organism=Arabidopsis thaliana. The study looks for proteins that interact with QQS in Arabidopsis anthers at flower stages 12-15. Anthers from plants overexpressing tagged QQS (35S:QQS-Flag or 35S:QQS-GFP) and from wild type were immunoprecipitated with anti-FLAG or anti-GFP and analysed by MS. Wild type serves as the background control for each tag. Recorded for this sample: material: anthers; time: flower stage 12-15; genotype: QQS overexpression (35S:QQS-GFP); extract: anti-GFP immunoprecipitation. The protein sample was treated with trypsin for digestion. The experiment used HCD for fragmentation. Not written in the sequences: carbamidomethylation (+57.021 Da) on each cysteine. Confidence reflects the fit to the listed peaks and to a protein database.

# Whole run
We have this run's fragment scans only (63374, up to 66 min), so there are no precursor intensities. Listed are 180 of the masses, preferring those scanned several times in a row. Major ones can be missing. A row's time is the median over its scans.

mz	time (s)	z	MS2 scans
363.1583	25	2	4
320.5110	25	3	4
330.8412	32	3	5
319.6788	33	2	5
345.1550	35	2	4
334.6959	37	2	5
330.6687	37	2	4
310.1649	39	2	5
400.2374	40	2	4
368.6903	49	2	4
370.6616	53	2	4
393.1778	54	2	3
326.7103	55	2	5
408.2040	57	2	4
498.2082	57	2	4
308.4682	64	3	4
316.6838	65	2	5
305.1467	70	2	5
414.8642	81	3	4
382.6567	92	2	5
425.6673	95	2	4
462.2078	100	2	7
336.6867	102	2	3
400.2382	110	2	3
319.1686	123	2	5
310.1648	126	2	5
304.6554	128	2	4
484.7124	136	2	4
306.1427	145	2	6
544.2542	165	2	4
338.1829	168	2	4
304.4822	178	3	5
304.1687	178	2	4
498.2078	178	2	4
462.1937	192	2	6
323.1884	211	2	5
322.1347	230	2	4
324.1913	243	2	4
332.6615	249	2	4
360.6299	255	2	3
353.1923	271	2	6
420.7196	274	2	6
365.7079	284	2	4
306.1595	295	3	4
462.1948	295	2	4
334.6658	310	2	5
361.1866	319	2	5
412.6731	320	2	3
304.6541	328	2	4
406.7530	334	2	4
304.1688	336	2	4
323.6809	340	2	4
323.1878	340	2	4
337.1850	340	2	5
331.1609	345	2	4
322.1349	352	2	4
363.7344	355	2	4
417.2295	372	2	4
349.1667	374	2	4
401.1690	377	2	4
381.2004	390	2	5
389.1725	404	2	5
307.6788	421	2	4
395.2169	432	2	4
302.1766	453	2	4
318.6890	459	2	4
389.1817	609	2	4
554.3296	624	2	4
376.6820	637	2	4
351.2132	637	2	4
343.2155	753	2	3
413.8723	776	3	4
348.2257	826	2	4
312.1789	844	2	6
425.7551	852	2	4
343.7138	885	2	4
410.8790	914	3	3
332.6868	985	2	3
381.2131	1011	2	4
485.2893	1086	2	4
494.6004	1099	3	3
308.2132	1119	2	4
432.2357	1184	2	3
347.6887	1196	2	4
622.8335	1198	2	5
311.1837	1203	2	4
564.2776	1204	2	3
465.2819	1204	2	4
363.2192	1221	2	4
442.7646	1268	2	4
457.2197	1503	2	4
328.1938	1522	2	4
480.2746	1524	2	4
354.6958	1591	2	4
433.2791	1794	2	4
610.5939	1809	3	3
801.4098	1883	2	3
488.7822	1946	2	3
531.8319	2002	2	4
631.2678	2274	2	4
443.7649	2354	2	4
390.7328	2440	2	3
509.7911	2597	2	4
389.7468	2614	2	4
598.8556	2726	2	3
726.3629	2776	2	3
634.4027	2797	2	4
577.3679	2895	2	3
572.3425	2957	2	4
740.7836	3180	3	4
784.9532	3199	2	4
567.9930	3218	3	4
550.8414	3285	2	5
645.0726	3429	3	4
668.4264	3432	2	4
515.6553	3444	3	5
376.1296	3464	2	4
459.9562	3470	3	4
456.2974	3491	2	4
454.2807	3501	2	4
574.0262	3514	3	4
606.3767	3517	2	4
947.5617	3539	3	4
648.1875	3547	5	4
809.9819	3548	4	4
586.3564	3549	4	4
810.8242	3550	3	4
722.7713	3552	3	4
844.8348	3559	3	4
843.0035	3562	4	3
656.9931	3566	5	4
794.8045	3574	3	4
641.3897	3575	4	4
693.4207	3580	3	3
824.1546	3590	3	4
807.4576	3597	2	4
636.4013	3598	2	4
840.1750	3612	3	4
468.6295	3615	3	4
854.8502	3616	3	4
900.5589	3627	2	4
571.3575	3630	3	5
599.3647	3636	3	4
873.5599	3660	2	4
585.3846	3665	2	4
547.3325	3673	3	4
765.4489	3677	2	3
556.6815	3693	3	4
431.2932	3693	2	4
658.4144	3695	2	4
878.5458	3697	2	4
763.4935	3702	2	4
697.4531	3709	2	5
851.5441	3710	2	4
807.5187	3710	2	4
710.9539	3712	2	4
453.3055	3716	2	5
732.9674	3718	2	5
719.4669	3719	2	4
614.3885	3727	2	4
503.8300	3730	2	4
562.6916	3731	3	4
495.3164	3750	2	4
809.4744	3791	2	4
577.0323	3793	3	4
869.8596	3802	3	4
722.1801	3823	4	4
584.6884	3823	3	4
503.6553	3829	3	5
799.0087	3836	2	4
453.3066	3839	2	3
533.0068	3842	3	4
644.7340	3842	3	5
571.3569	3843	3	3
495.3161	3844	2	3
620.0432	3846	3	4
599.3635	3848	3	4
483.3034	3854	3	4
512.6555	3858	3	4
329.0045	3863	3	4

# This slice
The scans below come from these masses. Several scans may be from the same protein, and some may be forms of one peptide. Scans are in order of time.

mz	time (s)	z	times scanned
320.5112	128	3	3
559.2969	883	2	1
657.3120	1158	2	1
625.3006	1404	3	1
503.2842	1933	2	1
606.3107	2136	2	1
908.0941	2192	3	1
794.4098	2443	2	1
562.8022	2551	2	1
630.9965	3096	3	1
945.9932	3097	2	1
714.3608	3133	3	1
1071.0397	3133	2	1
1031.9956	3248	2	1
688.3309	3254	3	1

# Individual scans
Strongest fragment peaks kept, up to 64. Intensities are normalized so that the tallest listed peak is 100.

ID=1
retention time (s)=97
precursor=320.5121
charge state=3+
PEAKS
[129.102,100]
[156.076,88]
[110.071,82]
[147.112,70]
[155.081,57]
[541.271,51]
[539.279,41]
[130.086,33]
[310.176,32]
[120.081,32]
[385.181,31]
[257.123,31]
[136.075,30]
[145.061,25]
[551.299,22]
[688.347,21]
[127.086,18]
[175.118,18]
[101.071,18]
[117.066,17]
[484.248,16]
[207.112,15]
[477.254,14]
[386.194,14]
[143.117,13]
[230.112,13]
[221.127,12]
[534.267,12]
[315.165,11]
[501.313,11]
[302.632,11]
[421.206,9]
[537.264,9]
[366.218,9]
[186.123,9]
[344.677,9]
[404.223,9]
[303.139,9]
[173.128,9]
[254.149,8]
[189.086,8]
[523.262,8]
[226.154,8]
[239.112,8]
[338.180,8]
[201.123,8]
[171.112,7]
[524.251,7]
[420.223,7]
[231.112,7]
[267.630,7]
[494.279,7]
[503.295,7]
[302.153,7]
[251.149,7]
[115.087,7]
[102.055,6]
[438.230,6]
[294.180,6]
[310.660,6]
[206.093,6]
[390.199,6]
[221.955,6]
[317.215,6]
What each peak is: none made
Best hit: no confident match

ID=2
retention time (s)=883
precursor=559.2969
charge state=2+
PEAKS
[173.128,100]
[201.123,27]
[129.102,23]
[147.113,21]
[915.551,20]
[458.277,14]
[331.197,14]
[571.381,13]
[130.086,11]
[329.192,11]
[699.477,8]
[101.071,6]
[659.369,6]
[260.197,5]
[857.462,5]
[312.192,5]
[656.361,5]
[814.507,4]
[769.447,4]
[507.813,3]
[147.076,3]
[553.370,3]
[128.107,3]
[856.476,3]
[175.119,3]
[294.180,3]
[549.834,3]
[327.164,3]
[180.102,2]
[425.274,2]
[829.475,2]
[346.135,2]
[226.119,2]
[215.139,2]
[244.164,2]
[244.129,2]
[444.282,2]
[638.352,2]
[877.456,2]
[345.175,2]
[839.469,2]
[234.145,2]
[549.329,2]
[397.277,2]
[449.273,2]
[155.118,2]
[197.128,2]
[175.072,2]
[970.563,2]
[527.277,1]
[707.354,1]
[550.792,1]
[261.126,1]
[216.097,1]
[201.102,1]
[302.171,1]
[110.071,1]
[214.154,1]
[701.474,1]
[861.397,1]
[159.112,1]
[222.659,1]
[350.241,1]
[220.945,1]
What each peak is: 101.071 immonium Q, 129.102 y1-H2O, 130.086 y1-NH3, 147.076 a2, 147.113 y1, 175.072 b2, 234.145 y2, 331.197 y3, 346.135 b4, 444.282 y4, 659.369 y6, 829.475 y8
Best hit: SSNGLSQIPSK
P(correct): 99%
Protein: IAA-amino acid hydrolase ILR1-like 4 (ILL4, O04373)

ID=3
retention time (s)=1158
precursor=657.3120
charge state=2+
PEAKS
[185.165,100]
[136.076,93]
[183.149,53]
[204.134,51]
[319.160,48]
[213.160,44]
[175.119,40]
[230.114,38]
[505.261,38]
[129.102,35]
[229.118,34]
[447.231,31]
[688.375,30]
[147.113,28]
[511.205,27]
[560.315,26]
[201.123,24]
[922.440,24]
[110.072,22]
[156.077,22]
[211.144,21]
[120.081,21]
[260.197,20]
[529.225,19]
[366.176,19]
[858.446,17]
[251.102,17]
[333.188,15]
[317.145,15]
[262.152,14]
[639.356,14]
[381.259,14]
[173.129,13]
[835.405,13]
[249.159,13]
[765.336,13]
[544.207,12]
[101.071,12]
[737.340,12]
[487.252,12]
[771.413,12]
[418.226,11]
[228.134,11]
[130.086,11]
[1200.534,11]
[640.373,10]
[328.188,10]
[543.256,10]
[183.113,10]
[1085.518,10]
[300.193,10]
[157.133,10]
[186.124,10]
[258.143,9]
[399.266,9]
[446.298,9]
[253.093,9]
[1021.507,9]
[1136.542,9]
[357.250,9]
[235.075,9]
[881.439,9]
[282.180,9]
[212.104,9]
What each peak is: 101.071 immonium Q, 136.076 immonium Y, 175.119 y1, 201.123 a2, 229.118 b2, 262.152 y2, 333.188 y3, 447.231 y4, 543.256 y9++, 560.315 y5, 688.375 y6, 771.413 y7-CH4SO, 835.405 y7, 858.446 y8-CH4SO, 922.440 y8, 1021.507 y9-CH4SO, 1200.534 y10
Best hit: IDYSM(ox)QLNASR
P(correct): 99%
Protein: V-type proton ATPase subunit E1 (VHA-E1, Q39258) (or a close relative)

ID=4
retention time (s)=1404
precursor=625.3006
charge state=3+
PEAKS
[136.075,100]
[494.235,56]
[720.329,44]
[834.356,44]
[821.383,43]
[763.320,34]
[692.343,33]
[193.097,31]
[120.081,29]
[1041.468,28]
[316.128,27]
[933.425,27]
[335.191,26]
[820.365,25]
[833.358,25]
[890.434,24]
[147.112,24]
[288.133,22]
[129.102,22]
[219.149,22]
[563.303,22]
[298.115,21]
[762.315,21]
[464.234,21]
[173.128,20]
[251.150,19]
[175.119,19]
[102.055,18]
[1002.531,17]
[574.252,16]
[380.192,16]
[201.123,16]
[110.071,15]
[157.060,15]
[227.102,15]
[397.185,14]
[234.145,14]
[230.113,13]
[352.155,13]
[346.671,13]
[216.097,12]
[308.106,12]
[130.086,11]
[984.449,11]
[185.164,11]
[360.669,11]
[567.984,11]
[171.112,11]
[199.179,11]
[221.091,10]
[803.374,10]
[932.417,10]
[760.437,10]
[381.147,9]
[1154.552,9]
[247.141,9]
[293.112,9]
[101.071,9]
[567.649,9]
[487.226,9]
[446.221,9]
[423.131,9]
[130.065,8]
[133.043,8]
What each peak is: 102.055 immonium E, 110.071 immonium H, 129.102 y1-H2O, 130.086 y1-NH3, 136.075 immonium Y, 147.112 y1, 171.112 internal-LG, 193.097 internal-GY-CO, 221.091 internal-GY, 227.102 internal-PE, 234.145 y2, 251.150 b2, 293.112 internal-YE, 335.191 y3, 346.671 y6++, 352.155 b6-NH3++, 360.669 b6++, 380.192 b3, 381.147 internal-HEN, 446.221 y4-H2O, 464.234 y4, 494.235 b4, 563.303 y5, 692.343 y6, 720.329 b6, 803.374 y7-H2O, 821.383 y7, 890.434 b8, 984.449 y8, 1041.468 y9, 1154.552 y10
Best hit: IHENPELGYEEVETSK
P(correct): 99%
Protein: IAA-amino acid hydrolase ILR1-like 4 (ILL4, O04373) (or a close relative)

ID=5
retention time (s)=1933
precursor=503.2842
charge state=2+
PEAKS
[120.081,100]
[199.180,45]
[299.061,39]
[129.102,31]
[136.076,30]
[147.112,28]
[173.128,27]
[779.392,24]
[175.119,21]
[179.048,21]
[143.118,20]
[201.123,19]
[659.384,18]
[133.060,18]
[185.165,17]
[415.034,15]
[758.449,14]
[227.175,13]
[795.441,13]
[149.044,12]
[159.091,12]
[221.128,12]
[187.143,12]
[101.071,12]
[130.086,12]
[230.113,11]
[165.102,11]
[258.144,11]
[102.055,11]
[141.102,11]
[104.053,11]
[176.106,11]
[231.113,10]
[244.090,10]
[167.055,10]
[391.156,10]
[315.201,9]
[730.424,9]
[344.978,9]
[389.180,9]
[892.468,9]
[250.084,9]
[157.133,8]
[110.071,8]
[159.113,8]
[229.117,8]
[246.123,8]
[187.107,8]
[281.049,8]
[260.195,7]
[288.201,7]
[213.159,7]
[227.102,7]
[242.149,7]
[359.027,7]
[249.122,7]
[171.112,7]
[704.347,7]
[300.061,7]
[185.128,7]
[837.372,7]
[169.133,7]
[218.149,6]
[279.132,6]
What each peak is: 102.055 immonium E, 120.081 immonium F, 129.102 y1-H2O, 130.086 y1-NH3, 147.112 y1, 199.180 a2, 227.175 b2, 258.144 y2-H2O, 779.392 y6, 892.468 y7
Best hit: LLNEFIEK
P(correct): 50%
Lower-ranked matches: ILNEFIEK, 50%
Protein: Cryptochrome-2 (CRY2, Q96524)

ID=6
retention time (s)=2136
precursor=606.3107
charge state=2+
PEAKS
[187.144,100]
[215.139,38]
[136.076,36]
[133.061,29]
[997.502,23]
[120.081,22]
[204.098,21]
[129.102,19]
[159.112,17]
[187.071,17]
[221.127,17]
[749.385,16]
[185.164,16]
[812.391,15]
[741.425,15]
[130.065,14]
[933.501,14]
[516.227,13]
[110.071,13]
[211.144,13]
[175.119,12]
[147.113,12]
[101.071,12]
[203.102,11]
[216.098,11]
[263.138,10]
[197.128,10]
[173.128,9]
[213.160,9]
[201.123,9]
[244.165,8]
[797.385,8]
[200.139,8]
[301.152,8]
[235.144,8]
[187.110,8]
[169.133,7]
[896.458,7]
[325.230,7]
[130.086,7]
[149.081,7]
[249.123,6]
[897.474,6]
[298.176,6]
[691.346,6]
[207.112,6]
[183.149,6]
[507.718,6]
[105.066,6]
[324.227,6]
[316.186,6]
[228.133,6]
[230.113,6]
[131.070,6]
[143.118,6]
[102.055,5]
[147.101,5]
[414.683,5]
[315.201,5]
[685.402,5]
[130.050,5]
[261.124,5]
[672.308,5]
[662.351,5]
What each peak is: none made
Best hit: none found

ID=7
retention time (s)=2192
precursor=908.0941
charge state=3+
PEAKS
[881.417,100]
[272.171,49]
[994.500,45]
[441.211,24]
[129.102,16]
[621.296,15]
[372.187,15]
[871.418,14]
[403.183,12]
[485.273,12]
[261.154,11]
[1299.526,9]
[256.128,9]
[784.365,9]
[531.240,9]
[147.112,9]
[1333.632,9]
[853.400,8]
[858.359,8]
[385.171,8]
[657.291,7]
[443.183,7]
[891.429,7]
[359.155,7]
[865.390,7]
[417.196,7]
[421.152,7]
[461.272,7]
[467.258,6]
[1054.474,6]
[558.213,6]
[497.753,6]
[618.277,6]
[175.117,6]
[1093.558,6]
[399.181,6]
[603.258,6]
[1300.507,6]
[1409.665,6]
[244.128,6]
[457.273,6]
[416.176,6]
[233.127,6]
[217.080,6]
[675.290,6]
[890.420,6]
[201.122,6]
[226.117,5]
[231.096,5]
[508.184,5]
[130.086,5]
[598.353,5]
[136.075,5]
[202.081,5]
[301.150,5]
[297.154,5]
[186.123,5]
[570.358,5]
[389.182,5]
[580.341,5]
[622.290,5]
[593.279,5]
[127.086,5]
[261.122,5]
What each peak is: 129.102 y1-H2O, 130.086 y1-NH3, 136.075 immonium Y, 147.112 y1, 201.122 internal-SI, 202.081 internal-SN, 231.096 internal-TE, 233.127 internal-PY-CO, 244.128 y2-NH3, 256.128 b3-H2O, 261.122 internal-PY, 261.154 y2, 301.150 internal-SNV, 359.155 internal-TEQ, 385.171 b4-H2O, 403.183 b4, 416.176 internal-NVDS, 421.152 internal-PYC, 441.211 y7++, 461.272 y4, 497.753 y8++, 508.184 internal-PYCS, 531.240 b5, 618.277 b6, 621.296 y5, 657.291 b7-H2O, 675.290 b7, 784.365 y6, 853.400 b9-H2O, 871.418 b9, 881.417 y7, 994.500 y8, 1093.558 y9, 1409.665 y12
Best hit: ATTEQSGPVGGDNVDSNVLPYCSINK
P(correct): 99%
Protein: PGR5-like protein 1A, chloroplastic (PGRL1A, Q8H112)

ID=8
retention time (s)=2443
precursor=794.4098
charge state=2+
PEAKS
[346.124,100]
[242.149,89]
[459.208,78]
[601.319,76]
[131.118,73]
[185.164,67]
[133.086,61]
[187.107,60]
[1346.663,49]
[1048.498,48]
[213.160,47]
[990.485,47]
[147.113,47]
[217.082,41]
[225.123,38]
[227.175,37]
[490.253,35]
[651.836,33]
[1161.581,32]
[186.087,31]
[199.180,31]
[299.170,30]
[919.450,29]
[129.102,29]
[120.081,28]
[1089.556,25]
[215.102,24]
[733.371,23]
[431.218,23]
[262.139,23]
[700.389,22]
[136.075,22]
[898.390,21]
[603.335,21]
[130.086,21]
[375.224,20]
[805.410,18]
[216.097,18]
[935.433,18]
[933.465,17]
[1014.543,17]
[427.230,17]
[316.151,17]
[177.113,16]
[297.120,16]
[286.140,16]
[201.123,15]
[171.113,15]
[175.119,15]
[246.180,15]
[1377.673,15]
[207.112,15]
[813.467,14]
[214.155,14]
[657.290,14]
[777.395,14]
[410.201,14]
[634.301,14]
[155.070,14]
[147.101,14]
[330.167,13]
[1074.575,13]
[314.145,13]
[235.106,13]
What each peak is: 129.102 y1-H2O, 130.086 y1-NH3, 147.113 y1, 214.155 a2, 225.123 b2-NH3, 242.149 b2, 262.139 y2, 299.170 b3, 314.145 internal-QGQ, 375.224 y3, 410.201 b4-NH3, 427.230 b4, 490.253 y4, 603.335 y5, 805.410 y7, 933.465 y8, 1048.498 y9, 1161.581 y10, 1346.663 y12
Best hit: LQGQIDQAMIDLDK
P(correct): 99%
Protein: Cytosolic enolase 3 (ENO3, Q9ZW34)

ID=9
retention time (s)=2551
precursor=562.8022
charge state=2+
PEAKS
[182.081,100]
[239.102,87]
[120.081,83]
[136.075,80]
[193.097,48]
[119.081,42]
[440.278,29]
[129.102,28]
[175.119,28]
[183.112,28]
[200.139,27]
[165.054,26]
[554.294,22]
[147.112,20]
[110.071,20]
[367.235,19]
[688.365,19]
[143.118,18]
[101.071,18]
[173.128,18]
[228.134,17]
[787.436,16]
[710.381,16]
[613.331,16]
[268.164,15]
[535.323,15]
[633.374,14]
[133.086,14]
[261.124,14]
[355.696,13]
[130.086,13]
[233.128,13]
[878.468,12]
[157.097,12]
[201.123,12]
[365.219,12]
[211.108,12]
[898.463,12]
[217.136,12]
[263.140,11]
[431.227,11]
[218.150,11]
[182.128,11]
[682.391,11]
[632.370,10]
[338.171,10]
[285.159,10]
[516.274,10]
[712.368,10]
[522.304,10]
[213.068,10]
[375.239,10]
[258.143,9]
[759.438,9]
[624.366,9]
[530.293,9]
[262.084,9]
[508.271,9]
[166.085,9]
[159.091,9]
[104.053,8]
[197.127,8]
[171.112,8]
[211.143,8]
What each peak is: 136.075 immonium Y, 182.081 y1, 233.128 a2, 239.102 y2, 258.143 internal-VTG, 261.124 b2, 268.164 internal-PVA, 338.171 y3, 367.235 internal-PVAV, 431.227 b4, 530.293 b5, 554.294 parent-NH3++, 613.331 b6-H2O, 688.365 b7, 759.438 a8, 787.436 b8
Best hit: YPVAVTGVVGY
P(correct): 99%
Protein: IAA-amino acid hydrolase ILR1-like 4 (ILL4, O04373)

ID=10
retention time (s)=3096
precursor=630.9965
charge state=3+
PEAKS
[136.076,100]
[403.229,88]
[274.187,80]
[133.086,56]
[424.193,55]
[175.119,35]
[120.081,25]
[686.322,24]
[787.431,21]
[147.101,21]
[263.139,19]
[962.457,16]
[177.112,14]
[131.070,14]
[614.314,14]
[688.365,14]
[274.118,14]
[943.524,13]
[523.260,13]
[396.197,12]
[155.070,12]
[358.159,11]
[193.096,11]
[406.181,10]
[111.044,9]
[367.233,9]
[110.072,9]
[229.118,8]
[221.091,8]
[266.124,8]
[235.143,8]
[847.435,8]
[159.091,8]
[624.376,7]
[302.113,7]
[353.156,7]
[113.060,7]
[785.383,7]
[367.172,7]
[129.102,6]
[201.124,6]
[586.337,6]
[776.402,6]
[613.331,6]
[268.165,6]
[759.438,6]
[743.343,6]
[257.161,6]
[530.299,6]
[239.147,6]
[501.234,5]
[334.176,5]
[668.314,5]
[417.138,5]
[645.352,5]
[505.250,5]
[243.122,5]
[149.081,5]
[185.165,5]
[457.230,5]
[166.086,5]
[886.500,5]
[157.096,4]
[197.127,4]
Relative to scan 9, the neutral mass is about 766.38 Da heavier. Recurring here: scan 9's b5, b7 and b8.
What each peak is: 110.072 immonium H, 120.081 immonium F, 136.076 immonium Y, 166.086 y1, 263.139 y2, 266.124 internal-GHA, 268.165 internal-PVA, 334.176 y3, 353.156 internal-GTGH, 367.172 internal-TGHA, 367.233 internal-PVAV, 530.299 b5, 613.331 b6-H2O, 668.314 y7-H2O, 686.322 y7, 688.365 b7, 759.438 a8, 785.383 y8, 787.431 b8, 886.500 b9, 943.524 b10
Best hit: YPVAVTGVVGYVGTGHAPF
P(correct): 99%
Protein: IAA-amino acid hydrolase ILR1-like 4 (ILL4, O04373)

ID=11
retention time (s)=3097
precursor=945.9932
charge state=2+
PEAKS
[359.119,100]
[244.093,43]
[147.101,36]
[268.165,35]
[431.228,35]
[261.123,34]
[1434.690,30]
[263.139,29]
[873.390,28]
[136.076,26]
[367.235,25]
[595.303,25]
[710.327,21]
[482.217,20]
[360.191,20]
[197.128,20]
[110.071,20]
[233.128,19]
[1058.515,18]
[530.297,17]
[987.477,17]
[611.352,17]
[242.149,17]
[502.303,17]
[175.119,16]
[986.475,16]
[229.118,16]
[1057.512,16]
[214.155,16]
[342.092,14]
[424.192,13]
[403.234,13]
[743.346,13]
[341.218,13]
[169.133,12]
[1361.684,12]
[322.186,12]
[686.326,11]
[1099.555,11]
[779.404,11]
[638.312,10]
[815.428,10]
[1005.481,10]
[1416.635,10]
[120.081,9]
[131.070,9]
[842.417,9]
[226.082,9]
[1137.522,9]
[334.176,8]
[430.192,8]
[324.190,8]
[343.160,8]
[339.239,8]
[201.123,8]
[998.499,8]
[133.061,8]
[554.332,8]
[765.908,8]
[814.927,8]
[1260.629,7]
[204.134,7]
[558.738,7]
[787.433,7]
Same neutral mass as scan 10, at another charge and at about the same time. Shared peaks include scan 10's b5, b8, y2, y3 and y7.
What each peak is: 110.071 immonium H, 120.081 immonium F, 136.076 immonium Y, 233.128 a2, 261.123 b2, 263.139 y2, 268.165 internal-PVA, 334.176 y3, 360.191 b3, 367.235 internal-PVAV, 403.234 a4, 431.228 b4, 502.303 a5, 530.297 b5, 686.326 y7, 779.404 b16++, 787.433 b8, 814.927 b17++, 815.428 b17++ isotope, 1005.481 y10, 1260.629 y13, 1361.684 y14
Best hit: YPVAVTGVVGYVGTGHAPF
P(correct): 98%
Protein: IAA-amino acid hydrolase ILR1-like 4 (ILL4, O04373)

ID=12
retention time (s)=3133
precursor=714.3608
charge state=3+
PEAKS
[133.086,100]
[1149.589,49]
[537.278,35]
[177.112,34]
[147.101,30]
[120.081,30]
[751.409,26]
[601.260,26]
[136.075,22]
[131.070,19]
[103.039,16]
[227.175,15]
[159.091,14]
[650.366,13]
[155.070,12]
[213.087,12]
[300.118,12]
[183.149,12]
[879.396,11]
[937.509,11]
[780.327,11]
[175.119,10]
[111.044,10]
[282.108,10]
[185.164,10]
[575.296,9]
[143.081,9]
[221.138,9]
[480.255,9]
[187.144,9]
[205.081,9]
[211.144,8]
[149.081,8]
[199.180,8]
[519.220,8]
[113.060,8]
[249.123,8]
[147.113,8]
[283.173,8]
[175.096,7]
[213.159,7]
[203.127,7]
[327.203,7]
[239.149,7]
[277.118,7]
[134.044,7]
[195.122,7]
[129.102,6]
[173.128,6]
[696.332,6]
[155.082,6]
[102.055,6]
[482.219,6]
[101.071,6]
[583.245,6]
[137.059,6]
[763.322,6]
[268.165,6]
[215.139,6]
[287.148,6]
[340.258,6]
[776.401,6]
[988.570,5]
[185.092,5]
What each peak is: 102.055 immonium E, 120.081 immonium F, 175.119 y1, 249.123 a2, 277.118 b2, 282.108 internal-PDS-H2O, 300.118 internal-PDS, 327.203 internal-NVI, 480.255 y4, 519.220 b6, 537.278 y5, 575.296 y11++, 650.366 y6, 751.409 y7, 780.327 b8, 879.396 b9, 937.509 y9, 1149.589 y11
Best hit: FEGGGAFNVIPDSVTIGGTFR
P(correct): 99%
Protein: IAA-amino acid hydrolase ILR1-like 4 (ILL4, O04373)

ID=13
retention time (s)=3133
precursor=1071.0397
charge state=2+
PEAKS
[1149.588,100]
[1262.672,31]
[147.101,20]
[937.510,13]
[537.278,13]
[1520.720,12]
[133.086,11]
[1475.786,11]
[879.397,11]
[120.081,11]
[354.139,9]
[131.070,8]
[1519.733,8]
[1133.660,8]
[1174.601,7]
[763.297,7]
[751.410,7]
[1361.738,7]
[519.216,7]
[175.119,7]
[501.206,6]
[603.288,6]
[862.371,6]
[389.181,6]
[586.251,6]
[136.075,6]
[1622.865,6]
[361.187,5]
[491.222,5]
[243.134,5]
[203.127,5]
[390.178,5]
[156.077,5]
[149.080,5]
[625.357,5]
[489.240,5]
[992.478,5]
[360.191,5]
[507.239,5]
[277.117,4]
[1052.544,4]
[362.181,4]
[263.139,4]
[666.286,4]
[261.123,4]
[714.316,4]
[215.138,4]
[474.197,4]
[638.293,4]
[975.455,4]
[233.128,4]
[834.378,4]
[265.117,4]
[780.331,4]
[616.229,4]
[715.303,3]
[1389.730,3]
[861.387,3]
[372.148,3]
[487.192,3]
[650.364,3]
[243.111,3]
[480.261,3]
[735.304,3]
Same neutral mass as scan 12, at another charge and at about the same time. Recurring here: that scan's b9, y1, y4, y5, y6, y7, y9 and y11.
What each peak is: 120.081 immonium F, 175.119 y1, 215.138 internal-TI, 243.111 internal-GGGA, 277.117 b2, 361.187 internal-FNV, 390.178 internal-GAFN, 480.261 y4, 491.222 a6, 501.206 b6-H2O, 519.216 b6, 537.278 y5, 638.293 a7, 650.364 y6, 666.286 b7, 751.410 y7, 763.297 b8-NH3, 780.331 b8, 861.387 b9-H2O, 862.371 b9-NH3, 879.397 b9, 937.510 y9, 975.455 b10-NH3, 992.478 b10, 1052.544 y10, 1149.588 y11, 1262.672 y12, 1361.738 y13, 1475.786 y14, 1622.865 y15
Best hit: FEGGGAFNVIPDSVTIGGTFR
P(correct): 99%
Protein: IAA-amino acid hydrolase ILR1-like 4 (ILL4, O04373)

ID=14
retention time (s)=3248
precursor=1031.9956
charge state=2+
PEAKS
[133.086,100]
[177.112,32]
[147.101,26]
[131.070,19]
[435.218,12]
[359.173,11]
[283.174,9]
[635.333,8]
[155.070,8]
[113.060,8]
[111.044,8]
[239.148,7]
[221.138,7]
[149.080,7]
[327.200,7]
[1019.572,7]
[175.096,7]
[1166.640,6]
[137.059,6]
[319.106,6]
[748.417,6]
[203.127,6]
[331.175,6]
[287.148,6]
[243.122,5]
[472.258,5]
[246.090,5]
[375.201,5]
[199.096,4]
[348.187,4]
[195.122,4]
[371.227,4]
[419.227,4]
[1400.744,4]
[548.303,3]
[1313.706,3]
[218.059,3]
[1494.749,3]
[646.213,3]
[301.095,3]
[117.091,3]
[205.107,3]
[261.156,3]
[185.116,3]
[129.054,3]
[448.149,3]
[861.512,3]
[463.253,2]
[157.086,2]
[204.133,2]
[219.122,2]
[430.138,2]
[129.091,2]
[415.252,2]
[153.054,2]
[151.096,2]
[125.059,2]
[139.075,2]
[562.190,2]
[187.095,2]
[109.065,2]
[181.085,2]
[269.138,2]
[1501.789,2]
What each peak is: 204.133 y2, 218.059 b2, 261.156 y3, 301.095 b3-H2O, 319.106 b3, 348.187 y4, 430.138 b4-H2O, 435.218 y5, 448.149 b4, 548.303 y6, 562.190 b5, 635.333 y7, 646.213 b6-NH3, 748.417 y8, 1019.572 y11, 1166.640 y12, 1313.706 y13, 1400.744 y14, 1501.789 y15
Best hit: CGTENTSFFGTILSISSGGK
P(correct): 99%
Protein: PGR5-like protein 1A, chloroplastic (PGRL1A, Q8H112)

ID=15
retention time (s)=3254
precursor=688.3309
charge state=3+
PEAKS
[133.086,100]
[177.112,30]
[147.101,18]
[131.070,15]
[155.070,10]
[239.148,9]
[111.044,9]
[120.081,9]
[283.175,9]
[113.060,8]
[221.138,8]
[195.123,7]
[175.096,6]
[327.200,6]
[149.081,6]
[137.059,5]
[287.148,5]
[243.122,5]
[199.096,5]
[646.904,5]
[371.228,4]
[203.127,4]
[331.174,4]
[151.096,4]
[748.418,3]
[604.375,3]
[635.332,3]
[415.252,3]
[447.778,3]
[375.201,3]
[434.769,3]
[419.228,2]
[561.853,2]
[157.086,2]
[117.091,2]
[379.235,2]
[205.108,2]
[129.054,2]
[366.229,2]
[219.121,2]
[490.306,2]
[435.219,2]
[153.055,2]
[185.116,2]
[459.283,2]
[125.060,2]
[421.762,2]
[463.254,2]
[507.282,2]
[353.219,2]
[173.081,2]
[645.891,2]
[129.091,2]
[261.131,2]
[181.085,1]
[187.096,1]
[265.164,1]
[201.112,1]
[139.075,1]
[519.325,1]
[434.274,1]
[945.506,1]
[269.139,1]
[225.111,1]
Same neutral mass as scan 14, in a different charge state and at about the same time. Recurring here: that scan's y5, y7 and y8.
What each peak is: 120.081 immonium F, 435.219 y5, 635.332 y7, 748.418 y8
Best hit: CGTENTSFFGTILSISSGGK
P(correct): 60%
Protein: PGR5-like protein 1A, chloroplastic (PGRL1A, Q8H112), if the peptide is right

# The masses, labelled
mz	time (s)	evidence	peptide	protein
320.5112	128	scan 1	no label	-
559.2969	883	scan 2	SSNGLSQIPSK	ILL4
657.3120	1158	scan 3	IDYSM(ox)QLNASR	VHA-E1 (or a close relative)
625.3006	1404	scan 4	IHENPELGYEEVETSK	ILL4 (or a close relative)
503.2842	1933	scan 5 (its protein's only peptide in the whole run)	LLNEFIEK (I or L uncertain)	CRY2 (rests on one peptide)
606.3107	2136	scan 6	no label	-
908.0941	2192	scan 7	ATTEQSGPVGGDNVDSNVLPYCSINK	PGRL1A
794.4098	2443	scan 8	LQGQIDQAMIDLDK	ENO3
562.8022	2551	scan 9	YPVAVTGVVGY	ILL4
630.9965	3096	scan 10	YPVAVTGVVGYVGTGHAPF	ILL4
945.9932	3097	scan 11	YPVAVTGVVGYVGTGHAPF	ILL4
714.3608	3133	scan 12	FEGGGAFNVIPDSVTIGGTFR	ILL4
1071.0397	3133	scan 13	FEGGGAFNVIPDSVTIGGTFR	ILL4
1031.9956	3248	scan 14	CGTENTSFFGTILSISSGGK	PGRL1A
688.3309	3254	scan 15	CGTENTSFFGTILSISSGGK (uncertain)	PGRL1A, if the peptide is right

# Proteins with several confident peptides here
- Scans 2, 4, 9, 10, 11, 12 and 13: 5 peptides of IAA-amino acid hydrolase ILR1-like 4 (ILL4, O04373). These scans cover residues 24-34, 55-70, 85-103 and 270-290 of its 440 residues. 1 of the peptides could also come from a close relative.
- Scans 7 and 14: 2 peptides of PGR5-like protein 1A, chloroplastic (PGRL1A, Q8H112). These scans cover residues 61-86 and 275-294 of its 324 residues. Scan 15 may belong here too.